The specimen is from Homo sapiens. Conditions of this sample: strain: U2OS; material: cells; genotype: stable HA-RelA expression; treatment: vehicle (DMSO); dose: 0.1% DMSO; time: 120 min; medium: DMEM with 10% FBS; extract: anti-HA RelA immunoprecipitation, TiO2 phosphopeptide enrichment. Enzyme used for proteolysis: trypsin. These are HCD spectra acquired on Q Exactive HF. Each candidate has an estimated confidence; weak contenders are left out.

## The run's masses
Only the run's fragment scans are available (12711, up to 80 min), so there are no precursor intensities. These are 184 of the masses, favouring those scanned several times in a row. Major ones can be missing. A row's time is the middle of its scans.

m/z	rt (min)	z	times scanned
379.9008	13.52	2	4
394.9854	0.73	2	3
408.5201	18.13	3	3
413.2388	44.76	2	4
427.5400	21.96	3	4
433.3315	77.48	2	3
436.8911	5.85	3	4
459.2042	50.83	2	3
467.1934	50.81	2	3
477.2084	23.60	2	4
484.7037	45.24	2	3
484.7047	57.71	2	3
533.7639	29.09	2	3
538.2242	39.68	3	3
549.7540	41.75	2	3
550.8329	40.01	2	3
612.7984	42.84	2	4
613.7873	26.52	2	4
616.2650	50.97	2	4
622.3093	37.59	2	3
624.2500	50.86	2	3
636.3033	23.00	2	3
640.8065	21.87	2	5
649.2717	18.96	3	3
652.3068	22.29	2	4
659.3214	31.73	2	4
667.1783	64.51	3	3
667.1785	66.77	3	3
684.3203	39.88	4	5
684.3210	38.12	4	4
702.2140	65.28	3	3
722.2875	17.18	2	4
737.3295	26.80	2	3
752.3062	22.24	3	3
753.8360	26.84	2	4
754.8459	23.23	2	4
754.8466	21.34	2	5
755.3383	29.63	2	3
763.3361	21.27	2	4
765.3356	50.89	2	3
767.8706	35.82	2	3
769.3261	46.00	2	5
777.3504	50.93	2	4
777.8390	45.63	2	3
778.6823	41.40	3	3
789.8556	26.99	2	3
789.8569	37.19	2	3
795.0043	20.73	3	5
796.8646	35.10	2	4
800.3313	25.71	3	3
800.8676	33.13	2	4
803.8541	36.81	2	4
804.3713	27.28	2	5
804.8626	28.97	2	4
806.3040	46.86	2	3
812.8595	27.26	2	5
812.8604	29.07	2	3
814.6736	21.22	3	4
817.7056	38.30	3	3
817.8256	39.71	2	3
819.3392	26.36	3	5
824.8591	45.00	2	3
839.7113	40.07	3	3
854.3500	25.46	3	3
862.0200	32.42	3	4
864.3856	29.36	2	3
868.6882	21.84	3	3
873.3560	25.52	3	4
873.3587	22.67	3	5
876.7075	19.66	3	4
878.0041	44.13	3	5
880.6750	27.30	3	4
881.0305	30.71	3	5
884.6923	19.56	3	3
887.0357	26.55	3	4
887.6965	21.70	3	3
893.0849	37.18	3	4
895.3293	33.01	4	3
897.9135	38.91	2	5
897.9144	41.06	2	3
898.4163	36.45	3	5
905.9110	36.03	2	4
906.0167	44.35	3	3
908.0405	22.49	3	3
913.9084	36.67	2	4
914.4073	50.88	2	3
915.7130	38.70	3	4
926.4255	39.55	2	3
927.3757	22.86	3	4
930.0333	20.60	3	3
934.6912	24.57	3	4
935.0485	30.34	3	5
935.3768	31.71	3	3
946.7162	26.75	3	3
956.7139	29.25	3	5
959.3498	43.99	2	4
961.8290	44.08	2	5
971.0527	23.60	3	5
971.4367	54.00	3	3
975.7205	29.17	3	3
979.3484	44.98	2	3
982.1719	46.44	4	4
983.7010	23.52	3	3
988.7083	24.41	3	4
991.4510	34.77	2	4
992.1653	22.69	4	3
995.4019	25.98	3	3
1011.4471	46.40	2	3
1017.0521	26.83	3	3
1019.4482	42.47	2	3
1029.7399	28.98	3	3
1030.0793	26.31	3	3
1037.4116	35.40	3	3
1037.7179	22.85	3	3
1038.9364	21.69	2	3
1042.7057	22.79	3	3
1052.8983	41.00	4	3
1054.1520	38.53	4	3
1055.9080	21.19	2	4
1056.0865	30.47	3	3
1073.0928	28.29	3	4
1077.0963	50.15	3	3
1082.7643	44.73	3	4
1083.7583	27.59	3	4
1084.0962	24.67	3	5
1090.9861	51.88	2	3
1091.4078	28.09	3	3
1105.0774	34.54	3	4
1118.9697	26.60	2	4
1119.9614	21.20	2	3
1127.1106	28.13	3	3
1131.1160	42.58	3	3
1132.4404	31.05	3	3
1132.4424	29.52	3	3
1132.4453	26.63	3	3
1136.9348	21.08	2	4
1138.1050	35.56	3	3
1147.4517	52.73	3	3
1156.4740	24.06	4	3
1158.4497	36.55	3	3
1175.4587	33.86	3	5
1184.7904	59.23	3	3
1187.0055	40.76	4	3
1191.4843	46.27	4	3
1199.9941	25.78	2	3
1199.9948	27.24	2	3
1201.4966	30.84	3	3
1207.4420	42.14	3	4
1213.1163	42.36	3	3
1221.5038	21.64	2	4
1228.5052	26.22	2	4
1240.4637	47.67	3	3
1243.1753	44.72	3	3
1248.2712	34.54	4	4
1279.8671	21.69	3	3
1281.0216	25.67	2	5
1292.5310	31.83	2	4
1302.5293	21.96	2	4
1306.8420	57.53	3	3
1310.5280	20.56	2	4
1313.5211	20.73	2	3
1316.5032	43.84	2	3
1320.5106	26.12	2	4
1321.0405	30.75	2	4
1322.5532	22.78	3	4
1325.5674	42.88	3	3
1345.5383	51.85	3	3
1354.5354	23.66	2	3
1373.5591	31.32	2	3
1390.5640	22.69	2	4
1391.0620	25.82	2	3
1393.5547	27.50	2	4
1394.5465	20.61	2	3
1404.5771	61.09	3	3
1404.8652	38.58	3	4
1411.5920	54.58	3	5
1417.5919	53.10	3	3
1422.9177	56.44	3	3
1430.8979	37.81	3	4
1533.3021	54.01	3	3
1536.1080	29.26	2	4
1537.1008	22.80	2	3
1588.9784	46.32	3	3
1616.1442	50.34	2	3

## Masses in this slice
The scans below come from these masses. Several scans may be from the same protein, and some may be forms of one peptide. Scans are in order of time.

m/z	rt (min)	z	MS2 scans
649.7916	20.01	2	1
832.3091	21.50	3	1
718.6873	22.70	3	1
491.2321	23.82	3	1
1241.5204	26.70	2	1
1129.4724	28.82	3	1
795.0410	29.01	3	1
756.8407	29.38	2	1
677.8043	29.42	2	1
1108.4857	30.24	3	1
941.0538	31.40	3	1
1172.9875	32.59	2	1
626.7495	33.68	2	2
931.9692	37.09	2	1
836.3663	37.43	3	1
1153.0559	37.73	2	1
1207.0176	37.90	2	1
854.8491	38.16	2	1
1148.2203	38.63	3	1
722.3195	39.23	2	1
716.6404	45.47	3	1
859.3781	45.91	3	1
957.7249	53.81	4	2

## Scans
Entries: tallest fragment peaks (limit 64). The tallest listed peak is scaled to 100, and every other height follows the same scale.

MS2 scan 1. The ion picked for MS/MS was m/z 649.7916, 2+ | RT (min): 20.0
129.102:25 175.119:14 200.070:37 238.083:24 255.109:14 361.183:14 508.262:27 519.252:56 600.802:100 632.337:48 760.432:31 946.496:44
Possible sequences:
- GQS[Phospho]ADKLGTGER (confidence 99%)
Identified fragments: y1+ at 175.119 | b3-H3PO4+ at 255.109 | y3+ at 361.183 | y10-H3PO4++ at 508.262 | y5+ at 519.252 | parent-H3PO4++ at 600.802 | y6+ at 632.337 | y7+ at 760.432 | y9+ at 946.496

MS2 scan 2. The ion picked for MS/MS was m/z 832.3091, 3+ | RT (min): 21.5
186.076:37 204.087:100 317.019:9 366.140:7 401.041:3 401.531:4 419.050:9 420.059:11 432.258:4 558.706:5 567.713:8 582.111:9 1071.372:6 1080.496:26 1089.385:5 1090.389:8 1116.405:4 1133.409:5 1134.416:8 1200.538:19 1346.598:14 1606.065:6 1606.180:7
Possible sequences: unassigned

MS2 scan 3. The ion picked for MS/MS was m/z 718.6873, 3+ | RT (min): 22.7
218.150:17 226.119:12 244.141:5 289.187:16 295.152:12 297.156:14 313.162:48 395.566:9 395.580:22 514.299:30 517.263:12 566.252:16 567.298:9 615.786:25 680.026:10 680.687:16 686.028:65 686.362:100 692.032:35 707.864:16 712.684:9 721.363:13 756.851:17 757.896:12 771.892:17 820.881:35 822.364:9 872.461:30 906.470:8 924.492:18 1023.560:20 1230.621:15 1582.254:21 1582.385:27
Possible sequences:
- RSS[Phospho]PSARPPDVPGQQPQAAK (confidence 85%)
Identified fragments: y2+ at 218.150 | QP internal at 226.119 | b2+ at 244.141 | y3+ at 289.187 | PQA internal at 297.156 | b3-H3PO4+ at 313.162 | y5+ at 514.299 | b10-H3PO4++ at 517.263 | b10++ at 566.252 | b11++ at 615.786 | parent-H3PO4+++ at 686.028 | parent-H3PO4+++ M+1 at 686.362 | b14-H3PO4++ at 707.864 | parent-H2O+++ at 712.684 | b14++ at 756.851 | b15-H3PO4++ at 771.892 | b15++ at 820.881 | b7+ at 822.364 | y17++ at 872.461 | y9+ at 924.492 | y10+ at 1023.560

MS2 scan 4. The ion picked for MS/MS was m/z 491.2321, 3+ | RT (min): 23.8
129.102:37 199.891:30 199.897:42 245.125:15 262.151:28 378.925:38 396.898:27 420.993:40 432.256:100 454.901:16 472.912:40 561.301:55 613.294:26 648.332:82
Possible sequences:
- AKS[Phospho]TQDLSEGISR (confidence 60%)
- AKST[Phospho]QDLSEGISR (confidence 30%)
Positional isomers that this scan does not fully resolve.
Identified fragments under the best match: y2-NH3+ at 245.125 | y2+ at 262.151 | y4+ at 432.256 | y5+ at 561.301 | b6-H3PO4+ at 613.294 | y6+ at 648.332

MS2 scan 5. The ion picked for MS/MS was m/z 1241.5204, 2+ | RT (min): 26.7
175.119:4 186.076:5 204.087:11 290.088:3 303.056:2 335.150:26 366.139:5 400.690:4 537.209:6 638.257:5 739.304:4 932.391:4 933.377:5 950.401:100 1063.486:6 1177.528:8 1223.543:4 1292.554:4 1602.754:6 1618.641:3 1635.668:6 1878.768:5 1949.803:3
Possible sequences:
- GNNFTANQNNDDNIPNTTSDC[Carbamidomethyl]R (confidence 90%)
Identified fragments: y1+ at 175.119 | y2+ at 335.150 | y4+ at 537.209 | y5+ at 638.257 | y6+ at 739.304 | y8-H2O+ at 932.391 | y8-NH3+ at 933.377 | y8+ at 950.401 | y9+ at 1063.486 | y10+ at 1177.528 | y11+ at 1292.554 | y14-NH3+ at 1618.641 | y14+ at 1635.668

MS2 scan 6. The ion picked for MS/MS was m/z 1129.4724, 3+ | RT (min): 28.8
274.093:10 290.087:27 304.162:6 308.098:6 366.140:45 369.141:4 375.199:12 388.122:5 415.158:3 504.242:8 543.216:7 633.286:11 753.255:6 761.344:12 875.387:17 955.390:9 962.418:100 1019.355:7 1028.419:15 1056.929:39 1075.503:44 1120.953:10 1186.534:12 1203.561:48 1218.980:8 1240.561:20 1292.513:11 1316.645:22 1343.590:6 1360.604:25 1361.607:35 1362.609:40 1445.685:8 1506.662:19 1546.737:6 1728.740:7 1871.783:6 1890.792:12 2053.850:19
Possible sequences:
- GNENQDESQTSASSC[Carbamidomethyl]DETEIQISNQEEAER as its M+1 isotope (confidence 90%)
Identified fragments: y2+ at 304.162 | y3+ at 375.199 | b4+ at 415.158 | y4+ at 504.242 | b5+ at 543.216 | y5+ at 633.286 | y6+ at 761.344 | y7+ at 875.387 | y8+ at 962.418 | y9+ at 1075.503 | y10-NH3+ at 1186.534 | y10+ at 1203.561 | y11+ at 1316.645 | y12+ at 1445.685 | y13+ at 1546.737

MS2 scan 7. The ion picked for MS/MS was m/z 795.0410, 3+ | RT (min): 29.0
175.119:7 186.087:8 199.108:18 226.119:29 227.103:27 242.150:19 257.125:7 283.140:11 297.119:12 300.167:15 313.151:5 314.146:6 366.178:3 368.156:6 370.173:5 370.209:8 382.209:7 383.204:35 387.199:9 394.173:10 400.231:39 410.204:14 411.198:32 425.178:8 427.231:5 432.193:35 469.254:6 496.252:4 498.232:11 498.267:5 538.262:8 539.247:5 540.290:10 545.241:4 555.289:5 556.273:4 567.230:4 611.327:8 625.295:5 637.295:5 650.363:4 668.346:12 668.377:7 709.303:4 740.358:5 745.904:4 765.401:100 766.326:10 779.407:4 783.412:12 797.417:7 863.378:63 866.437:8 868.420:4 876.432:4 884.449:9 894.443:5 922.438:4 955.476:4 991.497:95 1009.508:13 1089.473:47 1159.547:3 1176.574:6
Possible sequences:
- LQQGAGLESPQGQPEPGAAS[Phospho]PQR (confidence 99%)
Identified fragments: y1+ at 175.119 | QG internal at 186.087 | PE-CO internal at 199.108 | PQ internal at 226.119 | PE internal at 227.103 | b2+ at 242.150 | QQ internal at 257.125 | PQG internal at 283.140 | SPQ internal at 313.151 | QQG internal at 314.146 | SPQG internal at 370.173 | b3+ at 370.209 | y3-NH3+ at 383.204 | y3+ at 400.231 | b4-NH3+ at 410.204 | PQGQ internal at 411.198 | b4+ at 427.231 | y8++ at 432.193 | y4-H3PO4+ at 469.254 | y10-H3PO4++ at 496.252 | b5+ at 498.267 | b6-NH3+ at 538.262 | y5-H3PO4+ at 540.290 | y10++ at 545.241 | b6+ at 555.289 | y4+ at 567.230 | y6-H3PO4+ at 611.327 | PQGQPE internal at 637.295 | b7-H2O+ at 650.363 | y7-H3PO4+ at 668.346 | b7+ at 668.377 | y6+ at 709.303 | y8-H3PO4+ at 765.401 | y7+ at 766.326 | b8-H2O+ at 779.407 | b8+ at 797.417 | y8+ at 863.378 | b9-H2O+ at 866.437 | b9+ at 884.449 | y9-H3PO4+ at 894.443 | y10-H3PO4+ at 991.497 | y10+ at 1089.473 | y12-H3PO4+ at 1176.574

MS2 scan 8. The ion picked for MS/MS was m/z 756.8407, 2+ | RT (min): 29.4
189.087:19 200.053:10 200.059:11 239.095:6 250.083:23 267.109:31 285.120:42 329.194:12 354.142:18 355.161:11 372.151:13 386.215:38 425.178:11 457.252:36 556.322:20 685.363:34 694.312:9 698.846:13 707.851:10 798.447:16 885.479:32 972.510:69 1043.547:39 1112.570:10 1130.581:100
Possible sequences:
- SS[Phospho]QSASSLEVAGPGR (confidence 70%)
- S[Phospho]SQSASSLEVAGPGR (confidence 30%)
Positional isomers that this scan does not fully resolve.
Identified fragments under the best match: b3-H3PO4+ at 285.120 | y3+ at 329.194 | b4-H3PO4+ at 372.151 | y4+ at 386.215 | y5+ at 457.252 | y6+ at 556.322 | y7+ at 685.363 | parent-H3PO4++ at 707.851 | y8+ at 798.447 | y9+ at 885.479 | y10+ at 972.510 | y11+ at 1043.547 | y12-H2O+ at 1112.570 | y12+ at 1130.581

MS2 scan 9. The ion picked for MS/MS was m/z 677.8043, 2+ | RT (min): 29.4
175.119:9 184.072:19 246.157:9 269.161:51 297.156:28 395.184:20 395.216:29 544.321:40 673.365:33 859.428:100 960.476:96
Possible sequences:
- NS[Phospho]LTGEEGQLAR (confidence 99%)
Identified fragments: y1+ at 175.119 | b2-H3PO4+ at 184.072 | y2+ at 246.157 | b3-H3PO4+ at 297.156 | y5+ at 544.321 | y6+ at 673.365 | y8+ at 859.428 | y9+ at 960.476

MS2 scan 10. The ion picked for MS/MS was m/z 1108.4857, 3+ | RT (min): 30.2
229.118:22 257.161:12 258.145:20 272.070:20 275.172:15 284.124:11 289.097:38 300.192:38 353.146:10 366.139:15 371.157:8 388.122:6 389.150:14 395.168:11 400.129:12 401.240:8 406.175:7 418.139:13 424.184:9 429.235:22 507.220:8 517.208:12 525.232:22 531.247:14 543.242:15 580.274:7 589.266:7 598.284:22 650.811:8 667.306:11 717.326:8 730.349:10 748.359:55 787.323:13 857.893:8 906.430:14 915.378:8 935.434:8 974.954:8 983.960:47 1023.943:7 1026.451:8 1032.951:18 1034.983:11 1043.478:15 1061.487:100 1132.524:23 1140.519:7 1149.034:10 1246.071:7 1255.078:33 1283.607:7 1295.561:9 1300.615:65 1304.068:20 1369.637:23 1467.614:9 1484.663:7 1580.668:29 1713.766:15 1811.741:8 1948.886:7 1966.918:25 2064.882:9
Possible sequences:
- SIVEC[Carbamidomethyl]QPDASATPGVGTADS[Phospho]PAAPTDSRDDQK (confidence 90%)
Identified fragments: VE internal at 229.118 | y2-H2O+ at 257.161 | y2-NH3+ at 258.145 | y2+ at 275.172 | PDA internal at 284.124 | C[Carbamidomethyl]Q internal at 289.097 | b3+ at 300.192 | PDAS internal at 371.157 | VEC[Carbamidomethyl] internal at 389.150 | EC[Carbamidomethyl]Q-H2O internal at 400.129 | a4+ at 401.240 | EC[Carbamidomethyl]Q internal at 418.139 | b4+ at 429.235 | VEC[Carbamidomethyl]Q internal at 517.208 | y9++ at 531.247 | PDASAT internal at 543.242 | b5+ at 589.266 | y12++ at 650.811 | b6+ at 717.326 | y6-H2O+ at 730.349 | y6+ at 748.359 | y19-H3PO4++ at 935.434 | y20-H3PO4++ at 983.960 | y20-H2O++ at 1023.943 | y20++ at 1032.951 | y9-H2O+ at 1043.478 | y9+ at 1061.487 | y10+ at 1132.524 | y24-H3PO4++ at 1149.034 | y26-H3PO4++ at 1255.078 | y26-NH3++ at 1295.561 | y12+ at 1300.615 | y26++ at 1304.068 | y13-H3PO4+ at 1369.637 | y13+ at 1467.614 | y14-H3PO4+ at 1484.663 | b31-NH3++ at 1580.668 | y17-H3PO4+ at 1713.766 | y17+ at 1811.741 | y20-H3PO4+ at 1966.918 | y20+ at 2064.882

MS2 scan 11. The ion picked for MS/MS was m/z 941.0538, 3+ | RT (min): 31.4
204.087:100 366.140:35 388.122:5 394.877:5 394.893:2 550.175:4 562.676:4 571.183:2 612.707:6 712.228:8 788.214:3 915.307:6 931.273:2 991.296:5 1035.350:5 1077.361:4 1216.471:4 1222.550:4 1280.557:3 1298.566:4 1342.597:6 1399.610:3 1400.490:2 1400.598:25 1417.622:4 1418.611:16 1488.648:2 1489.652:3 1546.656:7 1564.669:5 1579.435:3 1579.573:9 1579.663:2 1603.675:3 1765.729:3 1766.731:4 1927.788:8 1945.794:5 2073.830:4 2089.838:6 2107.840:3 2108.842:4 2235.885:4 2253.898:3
Possible sequences: not identified

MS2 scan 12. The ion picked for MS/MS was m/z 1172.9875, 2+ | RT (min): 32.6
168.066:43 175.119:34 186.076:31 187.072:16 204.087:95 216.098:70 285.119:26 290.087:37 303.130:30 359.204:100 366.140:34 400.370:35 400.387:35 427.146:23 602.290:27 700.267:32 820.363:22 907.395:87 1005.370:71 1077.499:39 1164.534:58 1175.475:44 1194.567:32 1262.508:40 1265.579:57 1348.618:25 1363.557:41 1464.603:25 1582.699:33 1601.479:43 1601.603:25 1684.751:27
Possible sequences:
- SQSFNTDTTTSGISSMSSS[Phospho]PSR (confidence 80%)
- SQSFNTDTTTSGISSMS[Phospho]SSPSR (confidence 10%)
- SQSFNTDTTTSGISSMSS[Phospho]SPSR (confidence 5%)
Positional isomers that this scan does not fully resolve.
Identified fragments under the best match: y1+ at 175.119 | b2+ at 216.098 | b3-H2O+ at 285.119 | b3+ at 303.130 | y3+ at 359.204 | y6-H3PO4+ at 602.290 | y6+ at 700.267 | y8-H3PO4+ at 820.363 | y9-H3PO4+ at 907.395 | y9+ at 1005.370 | y11-H3PO4+ at 1077.499 | y12-H3PO4+ at 1164.534 | y11+ at 1175.475 | y12+ at 1262.508 | y13-H3PO4+ at 1265.579 | y13+ at 1363.557 | y14+ at 1464.603 | y16-H3PO4+ at 1582.699

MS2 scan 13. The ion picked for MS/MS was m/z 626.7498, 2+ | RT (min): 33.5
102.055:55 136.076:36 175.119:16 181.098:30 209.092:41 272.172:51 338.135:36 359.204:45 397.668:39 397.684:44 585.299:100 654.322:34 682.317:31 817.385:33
Possible sequences:
- [Gln->pyro-Glu]-QPEYS[Phospho]PESPR (confidence 99%)
Identified fragments: E immonium at 102.055 | Y immonium at 136.076 | y1+ at 175.119 | a2+ at 181.098 | b2+ at 209.092 | y2+ at 272.172 | b3+ at 338.135 | y3+ at 359.204 | y5+ at 585.299 | y6-H3PO4+ at 654.322 | y7-H3PO4+ at 817.385

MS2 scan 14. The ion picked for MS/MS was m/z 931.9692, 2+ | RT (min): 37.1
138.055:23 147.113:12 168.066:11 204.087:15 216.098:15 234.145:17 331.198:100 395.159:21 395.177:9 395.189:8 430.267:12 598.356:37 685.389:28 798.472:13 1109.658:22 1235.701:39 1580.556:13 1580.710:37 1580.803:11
Possible sequences:
- GGTSQVGS[Phospho]PTLLSPAVPSK (confidence 99%)
Identified fragments: y1+ at 147.113 | b3+ at 216.098 | y2+ at 234.145 | y3+ at 331.198 | y4+ at 430.267 | y6+ at 598.356 | y7+ at 685.389 | y8+ at 798.472 | y11+ at 1109.658 | y13-H3PO4+ at 1235.701

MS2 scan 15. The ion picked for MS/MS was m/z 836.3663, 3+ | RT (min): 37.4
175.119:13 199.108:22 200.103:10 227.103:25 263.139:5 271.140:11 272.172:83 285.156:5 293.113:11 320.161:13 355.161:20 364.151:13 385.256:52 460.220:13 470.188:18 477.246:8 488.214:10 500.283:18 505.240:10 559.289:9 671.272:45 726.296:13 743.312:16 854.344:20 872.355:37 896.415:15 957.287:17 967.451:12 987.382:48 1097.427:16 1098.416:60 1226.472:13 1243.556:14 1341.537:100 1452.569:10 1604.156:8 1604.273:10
Possible sequences:
- VGQGYVYEAAQPEQDEY[Phospho]DIPR (confidence 99%)
Identified fragments: y1+ at 175.119 | PE-CO internal at 199.108 | AQ internal at 200.103 | PE internal at 227.103 | YV internal at 263.139 | AAQ internal at 271.140 | y2+ at 272.172 | b3+ at 285.156 | YE internal at 293.113 | GYV internal at 320.161 | QPE internal at 355.161 | YEA internal at 364.151 | y3+ at 385.256 | PEQD internal at 470.188 | a5+ at 477.246 | b5-NH3+ at 488.214 | y4+ at 500.283 | b5+ at 505.240 | y10++ at 671.272 | y5+ at 743.312 | y6-H2O+ at 854.344 | y6+ at 872.355 | b8+ at 896.415 | b9+ at 967.451 | y7+ at 987.382 | y8-H2O+ at 1097.427 | y8-NH3+ at 1098.416 | y9-H2O+ at 1226.472 | y10+ at 1341.537 | y11-NH3+ at 1452.569

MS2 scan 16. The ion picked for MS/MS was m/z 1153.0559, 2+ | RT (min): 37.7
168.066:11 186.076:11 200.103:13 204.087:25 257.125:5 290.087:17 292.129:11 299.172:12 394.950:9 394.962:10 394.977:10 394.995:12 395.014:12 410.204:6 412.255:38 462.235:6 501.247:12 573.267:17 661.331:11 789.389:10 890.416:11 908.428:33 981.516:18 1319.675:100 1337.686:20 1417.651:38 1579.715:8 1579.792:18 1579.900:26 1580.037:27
Possible sequences:
- AQQGLYQVPGPSPQFQS[Phospho]PPAK (confidence 90%)
Identified fragments: b2+ at 200.103 | QQ internal at 257.125 | YQ internal at 292.129 | QGL internal at 299.172 | PSPQ internal at 410.204 | y4+ at 412.255 | QGLY internal at 462.235 | PQFQ internal at 501.247 | b6+ at 661.331 | b7+ at 789.389 | y9-H3PO4+ at 981.516 | y13-H3PO4+ at 1319.675 | y13+ at 1417.651

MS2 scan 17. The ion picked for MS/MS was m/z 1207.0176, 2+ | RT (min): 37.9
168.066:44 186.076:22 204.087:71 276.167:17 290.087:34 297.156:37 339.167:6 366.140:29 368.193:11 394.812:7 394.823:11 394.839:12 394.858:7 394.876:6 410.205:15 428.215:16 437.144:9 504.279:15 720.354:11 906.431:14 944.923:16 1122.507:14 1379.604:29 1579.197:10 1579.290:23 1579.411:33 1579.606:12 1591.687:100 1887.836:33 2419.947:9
Possible sequences:
- S[Phospho]STVAPAQPDGAESEWTDVETR (confidence 50%)
- SS[Phospho]TVAPAQPDGAESEWTDVETR (confidence 35%)
- SST[Phospho]VAPAQPDGAESEWTDVETR (confidence 5%)
Positional isomers that this scan does not fully resolve.
Identified fragments under the best match: y2+ at 276.167 | PAQ internal at 297.156 | APAQ internal at 368.193 | b5-H3PO4+ at 428.215 | b4-H2O+ at 437.144 | y4+ at 504.279 | y6+ at 720.354 | y7+ at 906.431 | y9+ at 1122.507 | y12+ at 1379.604 | y14+ at 1591.687 | y17+ at 1887.836

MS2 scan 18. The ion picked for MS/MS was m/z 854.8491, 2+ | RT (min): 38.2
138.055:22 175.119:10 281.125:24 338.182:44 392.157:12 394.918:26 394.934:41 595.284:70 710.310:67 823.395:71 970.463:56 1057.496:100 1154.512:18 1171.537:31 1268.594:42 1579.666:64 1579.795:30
Possible sequences:
- GSES[Phospho]PNSFLDQEYR (confidence 90%)
- GS[Phospho]ESPNSFLDQEYR (confidence 10%)
Positional isomers that this scan does not fully resolve.
Identified fragments under the best match: y1+ at 175.119 | y2+ at 338.182 | y4+ at 595.284 | y5+ at 710.310 | y6+ at 823.395 | y7+ at 970.463 | y8+ at 1057.496 | y9-NH3+ at 1154.512 | y9+ at 1171.537 | y10+ at 1268.594

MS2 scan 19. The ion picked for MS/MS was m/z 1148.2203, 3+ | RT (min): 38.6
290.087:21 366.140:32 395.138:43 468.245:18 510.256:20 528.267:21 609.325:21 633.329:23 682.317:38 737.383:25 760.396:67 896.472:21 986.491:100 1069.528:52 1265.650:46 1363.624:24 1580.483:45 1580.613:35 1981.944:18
Possible sequences:
- TPETVVPTAPELQPSTSTDQPVT[Phospho]PEPTSQATR (confidence 60%)
Identified fragments: PELQ internal at 468.245 | b5-H2O+ at 510.256 | b5+ at 528.267 | b6-H2O+ at 609.325 | y12-H3PO4++ at 633.329 | y12++ at 682.317 | y7+ at 760.396 | b9+ at 896.472 | y9+ at 986.491 | y10-H3PO4+ at 1069.528 | y12-H3PO4+ at 1265.650 | y12+ at 1363.624 | y19-H3PO4+ at 1981.944

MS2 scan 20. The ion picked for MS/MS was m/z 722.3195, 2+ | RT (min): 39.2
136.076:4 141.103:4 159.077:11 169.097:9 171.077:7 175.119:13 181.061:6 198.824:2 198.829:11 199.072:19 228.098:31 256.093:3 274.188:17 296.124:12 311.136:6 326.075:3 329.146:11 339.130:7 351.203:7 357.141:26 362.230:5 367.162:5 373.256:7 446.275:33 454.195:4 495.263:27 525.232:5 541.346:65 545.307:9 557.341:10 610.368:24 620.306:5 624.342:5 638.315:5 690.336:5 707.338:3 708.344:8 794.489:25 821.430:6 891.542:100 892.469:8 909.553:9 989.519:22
Possible sequences:
- TGS[Phospho]EPALS[Phospho]PAVVR (confidence 90%)
- T[Phospho]GSEPALS[Phospho]PAVVR (confidence 10%)
Positional isomers that this scan does not fully resolve.
Identified fragments under the best match: PA-CO internal at 141.103 | b2+ at 159.077 | PA internal at 169.097 | y1+ at 175.119 | b3-H3PO4+ at 228.098 | y2+ at 274.188 | b3+ at 326.075 | b4-H3PO4+ at 357.141 | y7-H3PO4++ at 362.230 | y3+ at 373.256 | y9-H3PO4++ at 446.275 | b5-H3PO4+ at 454.195 | y9++ at 495.263 | b6-H3PO4+ at 525.232 | y5+ at 541.346 | y6-H3PO4+ at 610.368 | b7-H3PO4+ at 638.315 | y6-H2O+ at 690.336 | y6+ at 708.344 | y8-H3PO4+ at 794.489 | y7+ at 821.430 | y9-H3PO4+ at 891.542 | y8+ at 892.469 | y9+ at 989.519

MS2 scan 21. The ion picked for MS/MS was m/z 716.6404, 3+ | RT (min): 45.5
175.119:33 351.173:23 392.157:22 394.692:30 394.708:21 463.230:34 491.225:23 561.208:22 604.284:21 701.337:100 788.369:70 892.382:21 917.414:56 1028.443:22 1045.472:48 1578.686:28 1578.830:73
Possible sequences:
- [Gln->pyro-Glu]-QNS[Phospho]PVTQDGIQESPWQDR (confidence 98%)
Identified fragments: y1+ at 175.119 | y5++ at 351.173 | b4-H3PO4+ at 392.157 | y6++ at 394.692 | b5-H3PO4+ at 491.225 | y4+ at 604.284 | y5+ at 701.337 | y6+ at 788.369 | b9-H3PO4+ at 892.382 | y7+ at 917.414 | y8-NH3+ at 1028.443 | y8+ at 1045.472

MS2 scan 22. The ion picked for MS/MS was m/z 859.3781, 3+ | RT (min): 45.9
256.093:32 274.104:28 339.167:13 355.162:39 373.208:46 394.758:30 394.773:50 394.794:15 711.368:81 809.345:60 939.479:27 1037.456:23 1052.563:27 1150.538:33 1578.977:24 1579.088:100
Possible sequences:
- DASVFQDESNM[Oxidation]SVLDIPSAT[Phospho]PEK (confidence 35%)
- DASVFQDESNM[Oxidation]SVLDIPS[Phospho]ATPEK (confidence 25%)
Positional isomers that this scan does not fully resolve.
Identified fragments under the best match: b3-H2O+ at 256.093 | b3+ at 274.104 | b4-H2O+ at 355.162 | y3+ at 373.208 | y7-H3PO4+ at 711.368 | y7+ at 809.345 | y9-H3PO4+ at 939.479 | y9+ at 1037.456 | y10-H3PO4+ at 1052.563 | y10+ at 1150.538

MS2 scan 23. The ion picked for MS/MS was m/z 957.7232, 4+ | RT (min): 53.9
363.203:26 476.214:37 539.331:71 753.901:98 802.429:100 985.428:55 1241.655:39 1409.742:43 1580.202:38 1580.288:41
Possible sequences:
- TPLVLAAPPPDS[Phospho]PPAEDVYDVPPPAPDLYDVPPGLR (confidence 30%)
- TPLVLAAPPPDSPPAEDVY[Phospho]DVPPPAPDLYDVPPGLR (confidence 20%)
- T[Phospho]PLVLAAPPPDSPPAEDVYDVPPPAPDLYDVPPGLR (confidence 10%)
Positional isomers that this scan does not fully resolve.
Identified fragments under the best match: APPP internal at 363.203 | y5+ at 539.331 | y14++ at 753.901 | y15++ at 802.429 | y11+ at 1241.655 | y13+ at 1409.742

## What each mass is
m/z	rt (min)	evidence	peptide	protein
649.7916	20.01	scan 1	GQS[Phospho]ADKLGTGER	MAST3
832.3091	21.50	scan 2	not assigned	-
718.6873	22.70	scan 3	RSS[Phospho]PSARPPDVPGQQPQAAK	ZFP91
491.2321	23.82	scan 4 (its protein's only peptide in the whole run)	AKS[Phospho]TQDLSEGISR (site uncertain)	AKAP5 (rests on one peptide)
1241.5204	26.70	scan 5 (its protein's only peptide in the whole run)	GNNFTANQNNDDNIPNTTSDC[Carbamidomethyl]R	ZBTB5 (rests on one peptide)
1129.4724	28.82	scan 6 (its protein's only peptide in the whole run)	GNENQDESQTSASSC[Carbamidomethyl]DETEIQISNQEEAER as its M+1 isotope	NUSAP1 (rests on one peptide)
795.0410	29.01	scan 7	LQQGAGLESPQGQPEPGAAS[Phospho]PQR	CCDC86
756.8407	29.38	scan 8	SS[Phospho]QSASSLEVAGPGR (site uncertain)	BCAR1
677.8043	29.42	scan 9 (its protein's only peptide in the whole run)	NS[Phospho]LTGEEGQLAR	SGPP1 (rests on one peptide)
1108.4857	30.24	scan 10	SIVEC[Carbamidomethyl]QPDASATPGVGTADS[Phospho]PAAPTDSRDDQK	TICRR
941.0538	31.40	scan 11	not assigned	-
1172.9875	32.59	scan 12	SQSFNTDTTTSGISSMSSS[Phospho]PSR (site uncertain)	RICTOR
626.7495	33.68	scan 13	[Gln->pyro-Glu]-QPEYS[Phospho]PESPR	CCDC86
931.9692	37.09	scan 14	GGTSQVGS[Phospho]PTLLSPAVPSK	SLX4
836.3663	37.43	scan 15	VGQGYVYEAAQPEQDEY[Phospho]DIPR	BCAR1
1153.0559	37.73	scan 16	AQQGLYQVPGPSPQFQS[Phospho]PPAK	BCAR1
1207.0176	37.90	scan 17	S[Phospho]STVAPAQPDGAESEWTDVETR (site uncertain)	KIF23
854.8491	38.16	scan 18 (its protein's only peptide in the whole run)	GSES[Phospho]PNSFLDQEYR (site uncertain)	CNKSR2 (rests on one peptide)
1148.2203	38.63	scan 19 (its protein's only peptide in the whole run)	TPETVVPTAPELQPSTSTDQPVT[Phospho]PEPTSQATR (uncertain)	MDC1, if the peptide is right (rests on one peptide)
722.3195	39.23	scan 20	TGS[Phospho]EPALS[Phospho]PAVVR (site uncertain)	BCAR3
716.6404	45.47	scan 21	[Gln->pyro-Glu]-QNS[Phospho]PVTQDGIQESPWQDR	BCAR3
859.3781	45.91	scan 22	DASVFQDESNM[Oxidation]SVLDIPSAT[Phospho]PEK (only a guess)	TAF1, if the peptide is right
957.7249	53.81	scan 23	TPLVLAAPPPDS[Phospho]PPAEDVYDVPPPAPDLYDVPPGLR (only a guess)	BCAR1, if the peptide is right

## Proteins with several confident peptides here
- Scans 7 and 13: 2 peptides of Coiled-coil domain-containing protein 86 (CCDC86, Q9H6F5). These scans cover residues 72-94 and 106-115 of its 360 residues.
- Scans 8, 15 and 16: 3 peptides of Breast cancer anti-estrogen resistance protein 1 (BCAR1, P56945). These scans cover residues 123-143, 218-238 and 437-451 of its 870 residues. Scan 23 may belong here too.
- Scans 20 and 21: 2 peptides of Breast cancer anti-estrogen resistance protein 3 (BCAR3, O75815). These scans cover residues 81-98 and 368-380 of its 825 residues.